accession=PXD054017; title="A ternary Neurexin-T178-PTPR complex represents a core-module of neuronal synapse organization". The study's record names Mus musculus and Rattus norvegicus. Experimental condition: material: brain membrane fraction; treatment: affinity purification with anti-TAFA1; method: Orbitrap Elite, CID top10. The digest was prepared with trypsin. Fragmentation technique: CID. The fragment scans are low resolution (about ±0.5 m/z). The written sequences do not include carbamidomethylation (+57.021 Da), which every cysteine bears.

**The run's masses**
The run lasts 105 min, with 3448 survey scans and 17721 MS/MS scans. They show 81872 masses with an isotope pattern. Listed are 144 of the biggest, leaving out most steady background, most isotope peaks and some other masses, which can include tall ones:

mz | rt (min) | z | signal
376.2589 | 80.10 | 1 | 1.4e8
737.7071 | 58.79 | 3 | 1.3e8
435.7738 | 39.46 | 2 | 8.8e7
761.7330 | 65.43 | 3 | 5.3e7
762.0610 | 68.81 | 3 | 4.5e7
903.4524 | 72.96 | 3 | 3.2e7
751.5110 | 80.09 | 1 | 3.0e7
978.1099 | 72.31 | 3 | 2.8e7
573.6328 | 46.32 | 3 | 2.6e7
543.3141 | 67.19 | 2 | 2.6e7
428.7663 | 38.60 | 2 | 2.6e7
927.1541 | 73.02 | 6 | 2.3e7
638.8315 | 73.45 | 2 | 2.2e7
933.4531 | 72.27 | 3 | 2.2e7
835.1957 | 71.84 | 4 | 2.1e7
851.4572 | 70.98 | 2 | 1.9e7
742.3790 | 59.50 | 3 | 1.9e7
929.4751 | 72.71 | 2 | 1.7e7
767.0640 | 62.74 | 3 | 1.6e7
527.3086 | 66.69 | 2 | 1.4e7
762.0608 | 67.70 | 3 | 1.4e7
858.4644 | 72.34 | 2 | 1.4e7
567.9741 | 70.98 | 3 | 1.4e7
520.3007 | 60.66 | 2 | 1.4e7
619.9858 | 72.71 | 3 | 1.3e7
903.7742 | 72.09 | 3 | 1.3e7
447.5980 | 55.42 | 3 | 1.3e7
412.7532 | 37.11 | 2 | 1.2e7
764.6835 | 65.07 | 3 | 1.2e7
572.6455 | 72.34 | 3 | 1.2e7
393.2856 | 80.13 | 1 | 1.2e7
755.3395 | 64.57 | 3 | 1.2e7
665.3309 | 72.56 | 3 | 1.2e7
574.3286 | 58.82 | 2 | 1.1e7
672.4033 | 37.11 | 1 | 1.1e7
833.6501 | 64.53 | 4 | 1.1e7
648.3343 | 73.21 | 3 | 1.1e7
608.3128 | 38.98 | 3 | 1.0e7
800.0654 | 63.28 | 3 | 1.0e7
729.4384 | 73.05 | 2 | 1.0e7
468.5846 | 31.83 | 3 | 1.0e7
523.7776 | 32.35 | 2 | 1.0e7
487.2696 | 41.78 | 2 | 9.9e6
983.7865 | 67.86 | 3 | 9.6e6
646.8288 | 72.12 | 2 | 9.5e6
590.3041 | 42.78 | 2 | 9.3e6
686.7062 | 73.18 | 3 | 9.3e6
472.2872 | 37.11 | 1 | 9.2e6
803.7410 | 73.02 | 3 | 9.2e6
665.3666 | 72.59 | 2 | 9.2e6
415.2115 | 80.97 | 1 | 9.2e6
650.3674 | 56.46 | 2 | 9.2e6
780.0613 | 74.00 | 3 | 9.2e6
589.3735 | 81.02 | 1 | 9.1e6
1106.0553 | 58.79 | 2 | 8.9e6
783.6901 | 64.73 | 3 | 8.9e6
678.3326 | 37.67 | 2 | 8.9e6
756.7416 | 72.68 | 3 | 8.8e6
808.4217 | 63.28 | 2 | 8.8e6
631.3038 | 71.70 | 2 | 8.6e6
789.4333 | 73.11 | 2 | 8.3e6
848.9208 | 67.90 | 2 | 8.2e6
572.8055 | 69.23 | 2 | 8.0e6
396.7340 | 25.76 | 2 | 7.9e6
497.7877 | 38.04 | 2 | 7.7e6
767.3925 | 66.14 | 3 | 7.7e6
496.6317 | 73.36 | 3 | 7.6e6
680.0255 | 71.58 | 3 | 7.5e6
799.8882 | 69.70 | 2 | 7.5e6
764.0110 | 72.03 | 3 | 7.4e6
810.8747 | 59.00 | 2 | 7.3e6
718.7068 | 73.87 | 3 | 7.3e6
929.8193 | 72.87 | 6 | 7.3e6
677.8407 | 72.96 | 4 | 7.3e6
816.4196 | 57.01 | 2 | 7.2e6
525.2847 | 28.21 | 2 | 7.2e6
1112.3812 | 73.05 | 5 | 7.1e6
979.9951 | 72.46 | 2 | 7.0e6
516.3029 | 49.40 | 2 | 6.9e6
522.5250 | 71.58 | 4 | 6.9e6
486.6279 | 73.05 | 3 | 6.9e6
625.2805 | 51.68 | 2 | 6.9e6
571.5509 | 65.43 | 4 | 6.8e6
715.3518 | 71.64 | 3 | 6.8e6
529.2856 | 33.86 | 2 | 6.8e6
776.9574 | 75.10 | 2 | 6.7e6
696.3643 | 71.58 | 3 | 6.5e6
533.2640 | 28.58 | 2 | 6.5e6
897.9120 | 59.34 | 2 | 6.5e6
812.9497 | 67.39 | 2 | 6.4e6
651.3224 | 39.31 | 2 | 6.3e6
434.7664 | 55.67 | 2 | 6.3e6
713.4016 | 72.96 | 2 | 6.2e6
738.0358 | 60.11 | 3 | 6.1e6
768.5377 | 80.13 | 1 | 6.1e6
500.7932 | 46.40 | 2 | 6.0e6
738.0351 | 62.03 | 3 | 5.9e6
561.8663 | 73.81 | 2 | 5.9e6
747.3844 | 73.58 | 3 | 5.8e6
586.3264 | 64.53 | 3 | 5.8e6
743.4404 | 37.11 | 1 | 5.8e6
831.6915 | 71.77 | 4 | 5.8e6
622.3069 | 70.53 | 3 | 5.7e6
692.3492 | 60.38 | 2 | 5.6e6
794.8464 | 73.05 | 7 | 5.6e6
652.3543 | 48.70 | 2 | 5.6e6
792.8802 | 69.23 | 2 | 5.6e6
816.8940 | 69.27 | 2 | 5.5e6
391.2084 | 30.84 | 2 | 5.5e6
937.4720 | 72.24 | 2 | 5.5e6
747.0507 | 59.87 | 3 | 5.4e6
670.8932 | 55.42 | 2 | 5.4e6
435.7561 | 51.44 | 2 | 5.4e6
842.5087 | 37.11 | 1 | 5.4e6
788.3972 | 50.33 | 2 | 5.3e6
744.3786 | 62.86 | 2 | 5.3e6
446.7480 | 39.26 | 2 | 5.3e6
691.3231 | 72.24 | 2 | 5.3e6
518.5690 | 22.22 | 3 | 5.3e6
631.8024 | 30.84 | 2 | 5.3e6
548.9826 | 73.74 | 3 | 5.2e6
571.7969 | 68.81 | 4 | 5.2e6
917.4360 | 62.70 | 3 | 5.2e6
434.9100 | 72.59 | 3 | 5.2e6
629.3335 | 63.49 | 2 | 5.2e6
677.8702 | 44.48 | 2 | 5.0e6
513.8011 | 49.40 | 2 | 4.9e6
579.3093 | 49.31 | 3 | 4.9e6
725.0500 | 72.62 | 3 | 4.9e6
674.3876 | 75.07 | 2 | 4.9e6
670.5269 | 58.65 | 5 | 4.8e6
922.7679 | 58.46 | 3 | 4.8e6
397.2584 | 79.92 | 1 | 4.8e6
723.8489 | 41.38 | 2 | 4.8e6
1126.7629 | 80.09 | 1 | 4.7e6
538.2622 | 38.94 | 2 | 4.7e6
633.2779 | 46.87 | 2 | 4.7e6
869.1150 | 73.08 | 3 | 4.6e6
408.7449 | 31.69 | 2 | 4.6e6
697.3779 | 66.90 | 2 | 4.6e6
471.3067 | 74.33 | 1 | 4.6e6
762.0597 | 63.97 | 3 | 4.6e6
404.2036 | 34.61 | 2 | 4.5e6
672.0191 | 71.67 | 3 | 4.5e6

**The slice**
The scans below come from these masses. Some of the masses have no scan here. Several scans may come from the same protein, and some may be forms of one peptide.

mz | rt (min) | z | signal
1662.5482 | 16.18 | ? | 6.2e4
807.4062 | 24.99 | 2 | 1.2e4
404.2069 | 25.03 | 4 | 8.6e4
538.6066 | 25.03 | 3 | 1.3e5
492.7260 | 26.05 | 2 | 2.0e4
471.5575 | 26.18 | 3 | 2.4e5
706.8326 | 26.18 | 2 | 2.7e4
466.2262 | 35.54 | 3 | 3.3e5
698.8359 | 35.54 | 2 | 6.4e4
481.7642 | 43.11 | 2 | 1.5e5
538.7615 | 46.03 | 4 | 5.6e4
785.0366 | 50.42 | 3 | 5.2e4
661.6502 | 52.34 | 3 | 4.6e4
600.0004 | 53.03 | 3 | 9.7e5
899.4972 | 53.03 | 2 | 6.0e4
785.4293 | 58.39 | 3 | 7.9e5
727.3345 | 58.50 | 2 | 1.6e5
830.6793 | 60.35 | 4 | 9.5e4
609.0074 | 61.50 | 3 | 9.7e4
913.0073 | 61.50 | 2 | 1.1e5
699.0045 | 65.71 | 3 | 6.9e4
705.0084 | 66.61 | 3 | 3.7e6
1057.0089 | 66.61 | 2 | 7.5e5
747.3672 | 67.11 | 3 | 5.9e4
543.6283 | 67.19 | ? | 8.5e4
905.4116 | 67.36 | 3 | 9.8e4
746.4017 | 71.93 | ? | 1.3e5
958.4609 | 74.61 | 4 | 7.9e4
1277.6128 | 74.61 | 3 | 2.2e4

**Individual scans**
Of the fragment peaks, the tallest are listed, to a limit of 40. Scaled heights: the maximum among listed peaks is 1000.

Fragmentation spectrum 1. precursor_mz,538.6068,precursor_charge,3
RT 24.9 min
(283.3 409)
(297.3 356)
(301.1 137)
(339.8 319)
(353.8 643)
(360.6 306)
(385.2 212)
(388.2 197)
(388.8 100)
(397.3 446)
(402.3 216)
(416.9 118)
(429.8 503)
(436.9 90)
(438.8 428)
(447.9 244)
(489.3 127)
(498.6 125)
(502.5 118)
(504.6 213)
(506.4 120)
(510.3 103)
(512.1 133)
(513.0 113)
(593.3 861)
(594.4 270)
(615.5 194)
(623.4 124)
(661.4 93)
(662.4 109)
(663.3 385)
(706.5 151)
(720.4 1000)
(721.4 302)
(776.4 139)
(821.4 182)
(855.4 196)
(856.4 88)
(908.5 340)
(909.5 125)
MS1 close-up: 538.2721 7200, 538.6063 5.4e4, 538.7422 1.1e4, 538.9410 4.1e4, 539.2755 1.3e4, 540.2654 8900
First choice: LRDAHLSTPSQCTK
Est. probability: 0.90
Runners-up: none found
From: Calcium-activated potassium channel subunit alpha-1 (Kcnma1, Q08460)
What each peak is: 623.4 = y5, 720.4 = y6, 821.4 = y7, 908.5 = y8, 615.5 = y11^2+, 385.2 = b3, 593.3 = b5, 297.3 = b5^2+, 706.5 = b6, 353.8 = b6^2+, 397.3 = b7^2+, 447.9 = b8^2+, 402.3 = y7-H2O^2+, 502.5 = y9-H2O^2+, 388.2 = b7-H2O^2+, 438.8 = b8-H2O^2+, 360.6 = b10^3+ or y6^2+, 594.4 = b5 13C, 721.4 = y6 13C, 909.5 = y8 13C

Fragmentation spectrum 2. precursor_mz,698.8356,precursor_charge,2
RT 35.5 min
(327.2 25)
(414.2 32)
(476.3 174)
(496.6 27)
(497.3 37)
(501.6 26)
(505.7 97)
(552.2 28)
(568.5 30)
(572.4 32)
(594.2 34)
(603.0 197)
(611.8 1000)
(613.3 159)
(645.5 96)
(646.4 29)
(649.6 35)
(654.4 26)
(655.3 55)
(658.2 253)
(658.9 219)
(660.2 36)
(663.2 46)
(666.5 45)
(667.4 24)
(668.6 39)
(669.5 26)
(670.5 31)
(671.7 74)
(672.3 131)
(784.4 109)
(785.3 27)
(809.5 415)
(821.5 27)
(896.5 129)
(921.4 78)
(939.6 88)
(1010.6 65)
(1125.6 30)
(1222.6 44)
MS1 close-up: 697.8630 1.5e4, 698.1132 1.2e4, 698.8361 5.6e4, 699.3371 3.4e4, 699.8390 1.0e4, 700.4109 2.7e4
First choice: SSPDNSPVHGMLR
Est. probability: 0.99
Runners-up: none found
From: Calcium-activated potassium channel subunit alpha-1 (Kcnma1, Q08460)
What each peak is: 476.3 = y4, 613.3 = y5, 809.5 = y7, 896.5 = y8, 1010.6 = y9, 505.7 = y9^2+, 1125.6 = y10, 655.3 = y12^2+, 784.4 = b8, 921.4 = b9, 603.0 = y11-H2O^2+ or b12-H2O^2+, 611.8 = y11^2+ or b12^2+, 785.3 = b8 13C

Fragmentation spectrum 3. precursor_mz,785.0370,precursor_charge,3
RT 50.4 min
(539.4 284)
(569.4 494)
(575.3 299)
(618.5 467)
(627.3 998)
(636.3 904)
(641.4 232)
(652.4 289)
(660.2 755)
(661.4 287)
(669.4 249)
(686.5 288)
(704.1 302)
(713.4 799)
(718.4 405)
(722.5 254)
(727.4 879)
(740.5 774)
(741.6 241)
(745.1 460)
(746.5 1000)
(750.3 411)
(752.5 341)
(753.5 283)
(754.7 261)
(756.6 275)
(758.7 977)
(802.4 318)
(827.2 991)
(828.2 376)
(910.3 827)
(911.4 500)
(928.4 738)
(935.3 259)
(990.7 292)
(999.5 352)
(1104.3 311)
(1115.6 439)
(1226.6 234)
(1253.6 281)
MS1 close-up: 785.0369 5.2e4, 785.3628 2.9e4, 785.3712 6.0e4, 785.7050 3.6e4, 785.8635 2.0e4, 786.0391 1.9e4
First choice: QVQEAIAGISSAAQATS(ph)PTDEAK
Est. probability: 0.85
Runners-up: none found
From: Catenin alpha-2 (Ctnna2, Q61301)
What each peak is: 660.2 = y6, 827.2 = y7, 928.4 = y8, 722.5 = y14^2+, 935.3 = y19^2+, 669.4 = b6, 740.5 = b7, 910.3 = b9, 1226.6 = b13, 713.4 = b15^2+, 1104.3 = b22^2+, 990.7 = y20-H2O^2+, 652.4 = b6-NH3, 569.4 = b12-H2O^2+, 999.5 = y9 or y20^2+, 752.5 = precursor-H3PO4^3+, 661.4 = y6 13C, 741.6 = b7 13C, 828.2 = y7 13C, 911.4 = b9 13C

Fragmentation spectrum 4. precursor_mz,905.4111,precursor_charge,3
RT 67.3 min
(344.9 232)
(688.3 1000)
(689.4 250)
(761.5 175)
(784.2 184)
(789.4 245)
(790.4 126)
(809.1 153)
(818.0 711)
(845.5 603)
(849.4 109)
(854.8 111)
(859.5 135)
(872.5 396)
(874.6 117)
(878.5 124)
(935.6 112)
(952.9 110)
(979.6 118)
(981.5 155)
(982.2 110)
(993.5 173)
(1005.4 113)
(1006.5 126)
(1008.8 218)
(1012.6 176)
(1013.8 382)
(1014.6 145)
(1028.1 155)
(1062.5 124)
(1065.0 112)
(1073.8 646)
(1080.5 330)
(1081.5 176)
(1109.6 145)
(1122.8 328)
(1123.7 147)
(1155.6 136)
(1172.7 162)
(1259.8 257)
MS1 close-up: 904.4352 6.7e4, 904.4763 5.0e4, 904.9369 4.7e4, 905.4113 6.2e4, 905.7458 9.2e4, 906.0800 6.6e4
First choice: SMQFDDSIGVLQANSQGFTPPGM(ox)DR
Est. probability: 0.90
Runners-up: none found
From: Calcium-activated potassium channel subunit alpha-1 (Kcnma1, Q08460)
What each peak is: 688.3 = y6, 344.9 = y6^2+, 789.4 = y7, 993.5 = y9, 761.5 = y14^2+, 818.0 = y15^2+, 952.9 = y18^2+, 981.5 = b9, 1080.5 = b10, 1013.8 = b19^2+, 1062.5 = b10-H2O or b20^2+, 689.4 = y6 13C, 790.4 = y7 13C, 1081.5 = b10 13C

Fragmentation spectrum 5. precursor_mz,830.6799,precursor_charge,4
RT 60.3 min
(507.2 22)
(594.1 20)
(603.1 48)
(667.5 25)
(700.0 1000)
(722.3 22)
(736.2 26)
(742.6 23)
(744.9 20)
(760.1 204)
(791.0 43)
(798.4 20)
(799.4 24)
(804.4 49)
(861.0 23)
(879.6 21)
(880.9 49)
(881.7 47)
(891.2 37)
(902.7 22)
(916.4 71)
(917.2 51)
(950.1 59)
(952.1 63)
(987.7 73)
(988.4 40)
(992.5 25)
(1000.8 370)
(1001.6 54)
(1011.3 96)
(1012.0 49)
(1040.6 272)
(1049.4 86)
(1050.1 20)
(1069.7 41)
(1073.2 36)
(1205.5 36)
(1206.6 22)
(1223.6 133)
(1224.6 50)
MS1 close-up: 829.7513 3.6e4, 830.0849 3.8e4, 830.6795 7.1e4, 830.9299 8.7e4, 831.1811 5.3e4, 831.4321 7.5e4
First choice: not identified

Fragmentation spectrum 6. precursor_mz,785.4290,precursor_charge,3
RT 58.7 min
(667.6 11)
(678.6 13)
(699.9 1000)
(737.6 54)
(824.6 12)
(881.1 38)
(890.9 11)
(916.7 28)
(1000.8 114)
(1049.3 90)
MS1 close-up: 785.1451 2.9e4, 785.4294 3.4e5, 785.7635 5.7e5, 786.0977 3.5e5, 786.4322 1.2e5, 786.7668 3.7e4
First choice: GSLPPAALEPQTTVIHNPVDGIK
Est. probability: 0.60
Runners-up: none found
From: Calcium/calmodulin-dependent protein kinase type II subunit beta (Camk2b, P28652), if the peptide is right
What each peak is: 881.1 = y16^2+, 916.7 = y17^2+, 1000.8 = y19^2+, 1049.3 = y20^2+, 699.9 = y20^3+, 737.6 = y21^3+

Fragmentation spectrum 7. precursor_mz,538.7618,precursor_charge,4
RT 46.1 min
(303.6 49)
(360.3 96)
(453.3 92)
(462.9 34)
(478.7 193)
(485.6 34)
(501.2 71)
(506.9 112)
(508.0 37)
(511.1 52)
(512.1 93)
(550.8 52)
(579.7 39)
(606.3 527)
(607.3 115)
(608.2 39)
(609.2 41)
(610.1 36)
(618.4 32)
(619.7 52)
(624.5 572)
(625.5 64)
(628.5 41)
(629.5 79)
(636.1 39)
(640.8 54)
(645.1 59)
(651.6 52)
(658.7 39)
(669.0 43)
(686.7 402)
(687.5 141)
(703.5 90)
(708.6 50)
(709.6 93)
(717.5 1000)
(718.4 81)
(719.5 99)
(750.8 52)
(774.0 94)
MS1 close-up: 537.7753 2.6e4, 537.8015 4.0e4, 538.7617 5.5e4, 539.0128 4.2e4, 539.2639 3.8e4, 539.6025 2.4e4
First choice: VAAHAAHSQSSAEWIACLDK
Est. probability: 0.90
Runners-up: none found
From: Rap guanine nucleotide exchange factor 4 (Rapgef4, Q9EQZ6)
What each peak is: 606.3 = y5, 719.5 = y6, 360.3 = y6^2+, 453.3 = y7^2+, 624.5 = b13^2+, 717.5 = b14^2+, 478.7 = b14^3+, 774.0 = b15^2+, 607.3 = y5 13C

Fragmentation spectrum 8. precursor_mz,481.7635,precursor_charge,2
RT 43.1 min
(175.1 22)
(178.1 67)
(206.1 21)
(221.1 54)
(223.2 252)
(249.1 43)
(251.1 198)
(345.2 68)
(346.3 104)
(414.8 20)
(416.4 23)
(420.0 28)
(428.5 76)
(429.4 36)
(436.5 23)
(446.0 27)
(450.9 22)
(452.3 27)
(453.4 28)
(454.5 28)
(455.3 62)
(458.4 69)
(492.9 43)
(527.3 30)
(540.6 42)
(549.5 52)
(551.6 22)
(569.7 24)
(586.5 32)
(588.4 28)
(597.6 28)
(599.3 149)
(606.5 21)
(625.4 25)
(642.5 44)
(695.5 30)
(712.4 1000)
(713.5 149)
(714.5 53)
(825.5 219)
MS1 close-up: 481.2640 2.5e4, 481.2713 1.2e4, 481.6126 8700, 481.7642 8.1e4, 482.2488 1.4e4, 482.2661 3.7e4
First choice: HILNFYR
Est. probability: 0.99
Runners-up: none found
From: A-type voltage-gated potassium channel KCND2 (Kcnd2, Q9Z0V2)
What each peak is: 175.1 = y1, 599.3 = y4, 712.4 = y5, 825.5 = y6, 251.1 = b2, 625.4 = b5, 346.3 = b3-H2O, 223.2 = a2, 713.5 = y5 13C

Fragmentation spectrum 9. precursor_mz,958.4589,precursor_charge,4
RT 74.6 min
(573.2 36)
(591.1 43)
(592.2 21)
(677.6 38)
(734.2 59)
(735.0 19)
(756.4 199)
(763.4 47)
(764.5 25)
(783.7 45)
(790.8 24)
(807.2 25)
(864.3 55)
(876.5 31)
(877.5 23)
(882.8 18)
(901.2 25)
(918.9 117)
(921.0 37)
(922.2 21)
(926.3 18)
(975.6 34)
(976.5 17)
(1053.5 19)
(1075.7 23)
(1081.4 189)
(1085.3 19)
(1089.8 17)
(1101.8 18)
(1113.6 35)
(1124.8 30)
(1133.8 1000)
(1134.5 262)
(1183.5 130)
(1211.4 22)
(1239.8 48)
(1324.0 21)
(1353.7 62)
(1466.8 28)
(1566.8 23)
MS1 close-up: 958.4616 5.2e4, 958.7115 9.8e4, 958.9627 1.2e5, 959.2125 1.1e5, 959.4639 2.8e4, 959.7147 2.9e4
First choice: YVITNPPYEFELVPTDLIFCLM(ox)QFDHNAGQSR
Est. probability: 0.90
Runners-up: none found
From: Calcium-activated potassium channel subunit alpha-1 (Kcnma1, Q08460)
What each peak is: 1133.8 = y19^2+, 756.4 = y19^3+, 1183.5 = y20^2+, 1239.8 = y21^2+, 918.9 = y23^3+, 1353.7 = b11, 1466.8 = b12

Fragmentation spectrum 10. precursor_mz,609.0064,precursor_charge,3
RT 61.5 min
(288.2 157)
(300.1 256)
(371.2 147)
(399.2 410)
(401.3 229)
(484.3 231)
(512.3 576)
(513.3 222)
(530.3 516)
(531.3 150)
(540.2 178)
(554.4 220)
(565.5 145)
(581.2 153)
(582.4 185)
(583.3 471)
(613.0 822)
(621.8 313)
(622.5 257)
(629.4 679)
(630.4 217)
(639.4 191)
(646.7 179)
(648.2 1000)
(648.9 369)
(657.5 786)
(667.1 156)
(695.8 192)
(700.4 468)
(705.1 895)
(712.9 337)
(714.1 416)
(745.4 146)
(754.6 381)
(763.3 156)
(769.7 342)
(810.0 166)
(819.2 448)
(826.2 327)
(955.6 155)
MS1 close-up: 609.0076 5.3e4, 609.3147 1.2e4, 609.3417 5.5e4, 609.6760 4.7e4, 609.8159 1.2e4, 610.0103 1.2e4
First choice: VAEVIAPTADGTAVELIR
Est. probability: 0.99
Runners-up: none found
From: RIMS-binding protein 2 (Rimbp2, Q80U40)
What each peak is: 288.2 = y2, 401.3 = y3, 530.3 = y4, 629.4 = y5, 700.4 = y6, 621.8 = y12^2+, 657.5 = y13^2+, 714.1 = y14^2+, 300.1 = b3, 399.2 = b4, 512.3 = b5, 583.3 = b6, 648.2 = b14^2+, 712.9 = b15^2+, 769.7 = b16^2+, 826.2 = b17^2+, 955.6 = y9-H2O, 554.4 = b12-H2O^2+, 639.4 = b14-H2O^2+, 371.2 = a4, 484.3 = b10^2+ or a5, 763.3 = y15^2+ or b8-H2O, 531.3 = y4 13C, 630.4 = y5 13C

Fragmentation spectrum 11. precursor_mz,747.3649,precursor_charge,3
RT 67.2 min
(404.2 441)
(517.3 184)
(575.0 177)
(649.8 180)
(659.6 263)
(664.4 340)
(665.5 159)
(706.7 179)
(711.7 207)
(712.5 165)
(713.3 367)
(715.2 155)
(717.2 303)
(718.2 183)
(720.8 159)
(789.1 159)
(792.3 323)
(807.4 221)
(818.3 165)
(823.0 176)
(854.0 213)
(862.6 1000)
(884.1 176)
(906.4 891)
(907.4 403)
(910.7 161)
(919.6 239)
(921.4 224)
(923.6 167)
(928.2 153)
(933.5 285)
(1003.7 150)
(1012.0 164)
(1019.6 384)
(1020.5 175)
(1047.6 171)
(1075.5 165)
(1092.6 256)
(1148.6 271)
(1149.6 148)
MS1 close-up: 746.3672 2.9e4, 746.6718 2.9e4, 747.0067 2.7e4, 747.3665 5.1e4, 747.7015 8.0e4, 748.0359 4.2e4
First choice: none found

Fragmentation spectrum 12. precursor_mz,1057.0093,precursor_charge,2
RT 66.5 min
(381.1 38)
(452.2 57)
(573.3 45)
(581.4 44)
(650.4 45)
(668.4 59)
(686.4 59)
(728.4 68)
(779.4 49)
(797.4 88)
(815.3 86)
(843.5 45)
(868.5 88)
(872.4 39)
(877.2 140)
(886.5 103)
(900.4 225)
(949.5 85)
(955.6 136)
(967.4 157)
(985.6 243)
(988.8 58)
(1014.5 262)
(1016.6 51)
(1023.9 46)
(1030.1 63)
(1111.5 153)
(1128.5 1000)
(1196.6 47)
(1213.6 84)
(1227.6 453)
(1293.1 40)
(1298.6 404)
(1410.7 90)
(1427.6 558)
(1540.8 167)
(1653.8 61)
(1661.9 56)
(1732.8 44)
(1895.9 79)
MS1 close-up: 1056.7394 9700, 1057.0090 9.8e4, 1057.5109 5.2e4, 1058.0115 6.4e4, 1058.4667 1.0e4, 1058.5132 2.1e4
First choice: TTEQLIEAVNNGDFEAYAK
Est. probability: 0.99
Runners-up: none found
From: Calcium/calmodulin-dependent protein kinase type II subunit beta (Camk2b, P28652)
What each peak is: 381.1 = y3, 452.2 = y4, 581.4 = y5, 728.4 = y6, 843.5 = y7, 900.4 = y8, 1014.5 = y9, 1128.5 = y10, 1227.6 = y11, 1298.6 = y12, 1427.6 = y13, 1540.8 = y14, 1653.8 = y15, 573.3 = b5, 686.4 = b6, 815.3 = b7, 886.5 = b8, 985.6 = b9, 1213.6 = b11, 1661.9 = b15, 1732.8 = b16, 1895.9 = b17, 1111.5 = y10-NH3, 1410.7 = y13-NH3, 668.4 = b6-H2O, 797.4 = b7-H2O, 868.5 = b8-H2O, 967.4 = b9-H2O, 1196.6 = b11-NH3

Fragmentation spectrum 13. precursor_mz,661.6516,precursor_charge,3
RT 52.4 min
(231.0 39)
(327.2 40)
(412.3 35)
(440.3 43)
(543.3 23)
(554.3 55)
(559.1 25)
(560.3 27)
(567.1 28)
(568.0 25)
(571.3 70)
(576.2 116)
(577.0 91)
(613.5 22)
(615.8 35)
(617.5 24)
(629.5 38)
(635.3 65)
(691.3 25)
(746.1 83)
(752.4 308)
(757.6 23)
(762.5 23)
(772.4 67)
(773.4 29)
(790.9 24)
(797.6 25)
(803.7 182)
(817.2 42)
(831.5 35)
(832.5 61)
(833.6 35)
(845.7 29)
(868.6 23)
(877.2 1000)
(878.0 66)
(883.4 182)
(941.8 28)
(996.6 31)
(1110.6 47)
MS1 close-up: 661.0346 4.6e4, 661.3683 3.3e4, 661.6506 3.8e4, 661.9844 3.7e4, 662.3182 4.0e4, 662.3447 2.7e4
First choice: TEFDFNIDTKPSEGPGTK
Est. probability: 0.99
Runners-up: none found
From: Cyclin-dependent kinase-like 5 (Cdkl5, Q3UTQ8)
What each peak is: 772.4 = y8, 746.1 = y14^2+, 803.7 = y15^2+, 877.2 = y16^2+, 231.0 = b2, 571.3 = y6-NH3, 883.4 = y9-NH3, 773.4 = y8 13C

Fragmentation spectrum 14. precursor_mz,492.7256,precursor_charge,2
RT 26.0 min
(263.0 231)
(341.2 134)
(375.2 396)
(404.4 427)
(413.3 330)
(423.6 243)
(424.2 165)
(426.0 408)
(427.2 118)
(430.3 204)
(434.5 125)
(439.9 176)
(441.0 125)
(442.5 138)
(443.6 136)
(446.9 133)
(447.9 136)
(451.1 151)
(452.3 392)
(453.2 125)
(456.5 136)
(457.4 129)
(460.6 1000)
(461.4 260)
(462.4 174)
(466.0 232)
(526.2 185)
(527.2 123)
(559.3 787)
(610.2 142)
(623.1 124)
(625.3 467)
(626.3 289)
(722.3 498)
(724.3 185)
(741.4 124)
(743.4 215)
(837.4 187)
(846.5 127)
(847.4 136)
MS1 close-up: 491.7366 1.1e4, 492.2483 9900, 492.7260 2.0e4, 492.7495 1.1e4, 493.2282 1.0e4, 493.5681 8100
First choice: M(ox)DYALNNK
Est. probability: 0.95
Runners-up: none found
From: Rap guanine nucleotide exchange factor 4 (Rapgef4, Q9EQZ6)
What each peak is: 375.2 = y3, 559.3 = y5, 722.3 = y6, 837.4 = y7, 263.0 = b2, 426.0 = b3, 610.2 = b5, 724.3 = b6, 427.2 = b3 13C

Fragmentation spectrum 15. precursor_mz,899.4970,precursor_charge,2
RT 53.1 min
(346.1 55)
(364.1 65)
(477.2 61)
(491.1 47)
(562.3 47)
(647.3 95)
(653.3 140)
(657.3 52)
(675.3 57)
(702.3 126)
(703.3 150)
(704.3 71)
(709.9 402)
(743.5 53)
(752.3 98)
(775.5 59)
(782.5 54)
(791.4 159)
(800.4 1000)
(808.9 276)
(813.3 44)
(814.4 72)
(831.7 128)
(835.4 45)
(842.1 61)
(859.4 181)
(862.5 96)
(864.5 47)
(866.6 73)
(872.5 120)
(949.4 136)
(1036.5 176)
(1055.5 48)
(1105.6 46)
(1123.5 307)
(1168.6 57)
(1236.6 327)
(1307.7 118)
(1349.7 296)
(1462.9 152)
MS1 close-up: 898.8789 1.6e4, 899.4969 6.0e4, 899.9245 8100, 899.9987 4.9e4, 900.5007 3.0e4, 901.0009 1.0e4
First choice: TPHLILSSSSQRPVIY
Est. probability: 0.99
Runners-up: none found
From: Leucine-rich glioma-inactivated protein 1 (Lgi1, Q9JIA1)
What each peak is: 647.3 = y5, 775.5 = y6, 862.5 = y7, 949.4 = y8, 1036.5 = y9, 1123.5 = y10, 1236.6 = y11, 1349.7 = y12, 1462.9 = y13, 800.4 = y14^2+, 562.3 = b5, 1307.7 = b12, 703.3 = b13^2+, 752.3 = b14^2+, 808.9 = b15^2+, 1105.6 = y10-H2O, 791.4 = y14-H2O^2+, 657.3 = b6-H2O

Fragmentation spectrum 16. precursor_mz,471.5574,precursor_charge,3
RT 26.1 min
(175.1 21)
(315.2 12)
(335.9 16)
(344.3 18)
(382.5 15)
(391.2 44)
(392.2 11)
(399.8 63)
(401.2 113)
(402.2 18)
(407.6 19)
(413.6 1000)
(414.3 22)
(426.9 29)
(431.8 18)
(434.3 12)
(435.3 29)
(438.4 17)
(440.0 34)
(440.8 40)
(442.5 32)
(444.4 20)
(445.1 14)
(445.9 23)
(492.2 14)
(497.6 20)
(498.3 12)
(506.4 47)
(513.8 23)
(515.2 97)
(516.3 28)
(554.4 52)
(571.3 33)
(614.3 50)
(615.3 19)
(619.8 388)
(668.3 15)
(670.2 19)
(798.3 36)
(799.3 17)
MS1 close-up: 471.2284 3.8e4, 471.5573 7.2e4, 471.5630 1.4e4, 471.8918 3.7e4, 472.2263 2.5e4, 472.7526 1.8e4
First choice: SSPDNSPVHGM(ox)LR
Est. probability: 0.99
Runners-up: none found
From: Calcium-activated potassium channel subunit alpha-1 (Kcnma1, Q08460)
What each peak is: 435.3 = y3, 513.8 = y9^2+, 554.4 = b11-H2O^2+, 413.6 = y7^2+ or y11^3+, 619.8 = y11^2+ or b12^2+

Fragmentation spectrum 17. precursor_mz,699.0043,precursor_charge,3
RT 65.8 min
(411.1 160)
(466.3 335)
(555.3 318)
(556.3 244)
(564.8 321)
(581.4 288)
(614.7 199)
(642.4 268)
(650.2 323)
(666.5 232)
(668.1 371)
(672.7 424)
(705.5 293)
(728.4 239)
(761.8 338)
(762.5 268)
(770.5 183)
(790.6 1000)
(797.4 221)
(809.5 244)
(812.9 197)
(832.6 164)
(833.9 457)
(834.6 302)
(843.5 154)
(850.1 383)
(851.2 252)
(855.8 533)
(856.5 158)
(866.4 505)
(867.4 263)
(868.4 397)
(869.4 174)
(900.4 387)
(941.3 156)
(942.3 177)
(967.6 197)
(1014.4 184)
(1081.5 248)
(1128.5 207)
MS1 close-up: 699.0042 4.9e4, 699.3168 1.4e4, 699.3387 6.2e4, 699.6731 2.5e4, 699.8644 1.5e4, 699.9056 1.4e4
First choice: TTEQLIE(-h2o)AVNNGDFEAYAK
Est. probability: 0.45
Runners-up: T(-h2o)TEQLIEAVNNGDFEAYAK - 0.15; TT(-h2o)EQLIEAVNNGDFEAYAK - 0.15; TTE(-h2o)QLIEAVNNGDFEAYAK - 0.10
From: Calcium/calmodulin-dependent protein kinase type II subunit beta (Camk2b, P28652)
What each peak is for the leading candidate: 581.4 = y5, 728.4 = y6, 843.5 = y7, 900.4 = y8, 1014.4 = y9, 1128.5 = y10, 564.8 = y10^2+, 614.7 = y11^2+, 650.2 = y12^2+, 705.5 = y13^2+, 761.8 = y14^2+, 797.4 = b7, 868.4 = b8, 967.6 = b9, 1081.5 = b10, 809.5 = y15-H2O^2+, 555.3 = b5-H2O, 869.4 = b8 13C

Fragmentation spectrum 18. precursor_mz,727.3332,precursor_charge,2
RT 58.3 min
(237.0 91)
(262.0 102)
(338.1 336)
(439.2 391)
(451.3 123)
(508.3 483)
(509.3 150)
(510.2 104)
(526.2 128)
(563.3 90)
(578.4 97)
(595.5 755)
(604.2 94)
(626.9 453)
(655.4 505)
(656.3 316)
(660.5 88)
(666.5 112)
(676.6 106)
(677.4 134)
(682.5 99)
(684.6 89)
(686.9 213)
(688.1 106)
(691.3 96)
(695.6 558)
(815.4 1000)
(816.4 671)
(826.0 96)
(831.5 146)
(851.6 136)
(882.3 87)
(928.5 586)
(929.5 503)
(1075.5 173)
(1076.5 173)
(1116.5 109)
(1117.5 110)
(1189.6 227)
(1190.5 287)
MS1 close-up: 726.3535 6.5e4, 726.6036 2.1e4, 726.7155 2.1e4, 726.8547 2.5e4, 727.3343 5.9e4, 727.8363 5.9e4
First choice: TYNM(ox)LCFGIYR
Est. probability: 0.99
Runners-up: none found
From: Calcium-activated potassium channel subunit alpha-1 (Kcnma1, Q08460)
What each peak is: 338.1 = y2, 451.3 = y3, 508.3 = y4, 655.4 = y5, 815.4 = y6, 928.5 = y7, 1075.5 = y8, 1189.6 = y9, 595.5 = y9^2+, 526.2 = b4, 1116.5 = b9, 237.0 = a2, 509.3 = y4 13C, 816.4 = y6 13C

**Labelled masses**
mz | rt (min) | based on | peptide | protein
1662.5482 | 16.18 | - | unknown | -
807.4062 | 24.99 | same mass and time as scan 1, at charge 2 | LRDAHLSTPSQCTK | Kcnma1
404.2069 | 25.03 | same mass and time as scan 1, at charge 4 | LRDAHLSTPSQCTK | Kcnma1
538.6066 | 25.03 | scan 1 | LRDAHLSTPSQCTK | Kcnma1
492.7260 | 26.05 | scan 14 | M(ox)DYALNNK | Rapgef4
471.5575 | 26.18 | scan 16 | SSPDNSPVHGM(ox)LR | Kcnma1
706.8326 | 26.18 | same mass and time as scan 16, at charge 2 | SSPDNSPVHGM(ox)LR | Kcnma1
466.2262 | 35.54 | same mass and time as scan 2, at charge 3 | SSPDNSPVHGMLR | Kcnma1
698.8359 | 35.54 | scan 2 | SSPDNSPVHGMLR | Kcnma1
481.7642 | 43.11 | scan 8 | HILNFYR | Kcnd2
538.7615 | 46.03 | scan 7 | VAAHAAHSQSSAEWIACLDK | Rapgef4
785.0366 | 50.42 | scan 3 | QVQEAIAGISSAAQATS(ph)PTDEAK | Ctnna2
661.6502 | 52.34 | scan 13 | TEFDFNIDTKPSEGPGTK | Cdkl5
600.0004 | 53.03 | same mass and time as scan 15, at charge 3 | TPHLILSSSSQRPVIY | Lgi1
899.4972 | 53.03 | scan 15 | TPHLILSSSSQRPVIY | Lgi1
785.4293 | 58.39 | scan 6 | GSLPPAALEPQTTVIHNPVDGIK (uncertain) | Camk2b, if the peptide is right
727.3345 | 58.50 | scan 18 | TYNM(ox)LCFGIYR | Kcnma1
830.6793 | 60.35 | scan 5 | unknown | -
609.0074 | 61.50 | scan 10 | VAEVIAPTADGTAVELIR | Rimbp2
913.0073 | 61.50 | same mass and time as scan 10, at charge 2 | VAEVIAPTADGTAVELIR | Rimbp2
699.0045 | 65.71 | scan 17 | TTEQLIE(-h2o)AVNNGDFEAYAK (site uncertain) | Camk2b
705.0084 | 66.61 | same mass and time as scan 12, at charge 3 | TTEQLIEAVNNGDFEAYAK | Camk2b
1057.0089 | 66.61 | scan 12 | TTEQLIEAVNNGDFEAYAK | Camk2b
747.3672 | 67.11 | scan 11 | unknown | -
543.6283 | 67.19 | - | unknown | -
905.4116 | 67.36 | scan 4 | SMQFDDSIGVLQANSQGFTPPGM(ox)DR | Kcnma1
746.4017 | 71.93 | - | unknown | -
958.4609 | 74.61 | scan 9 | YVITNPPYEFELVPTDLIFCLM(ox)QFDHNAGQSR | Kcnma1
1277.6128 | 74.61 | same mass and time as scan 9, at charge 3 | YVITNPPYEFELVPTDLIFCLM(ox)QFDHNAGQSR | Kcnma1

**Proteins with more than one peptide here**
- Scans 1, 2, 4, 9, 16 and 18: 5 peptides of Calcium-activated potassium channel subunit alpha-1 (Kcnma1, Q08460). These scans cover residues 898-935, 1102-1126 and 1128-1159 of its 1209 residues.
- Scans 7 and 14: 2 peptides of Rap guanine nucleotide exchange factor 4 (Rapgef4, Q9EQZ6). These scans cover residues 2-21 and 567-574 of its 1011 residues.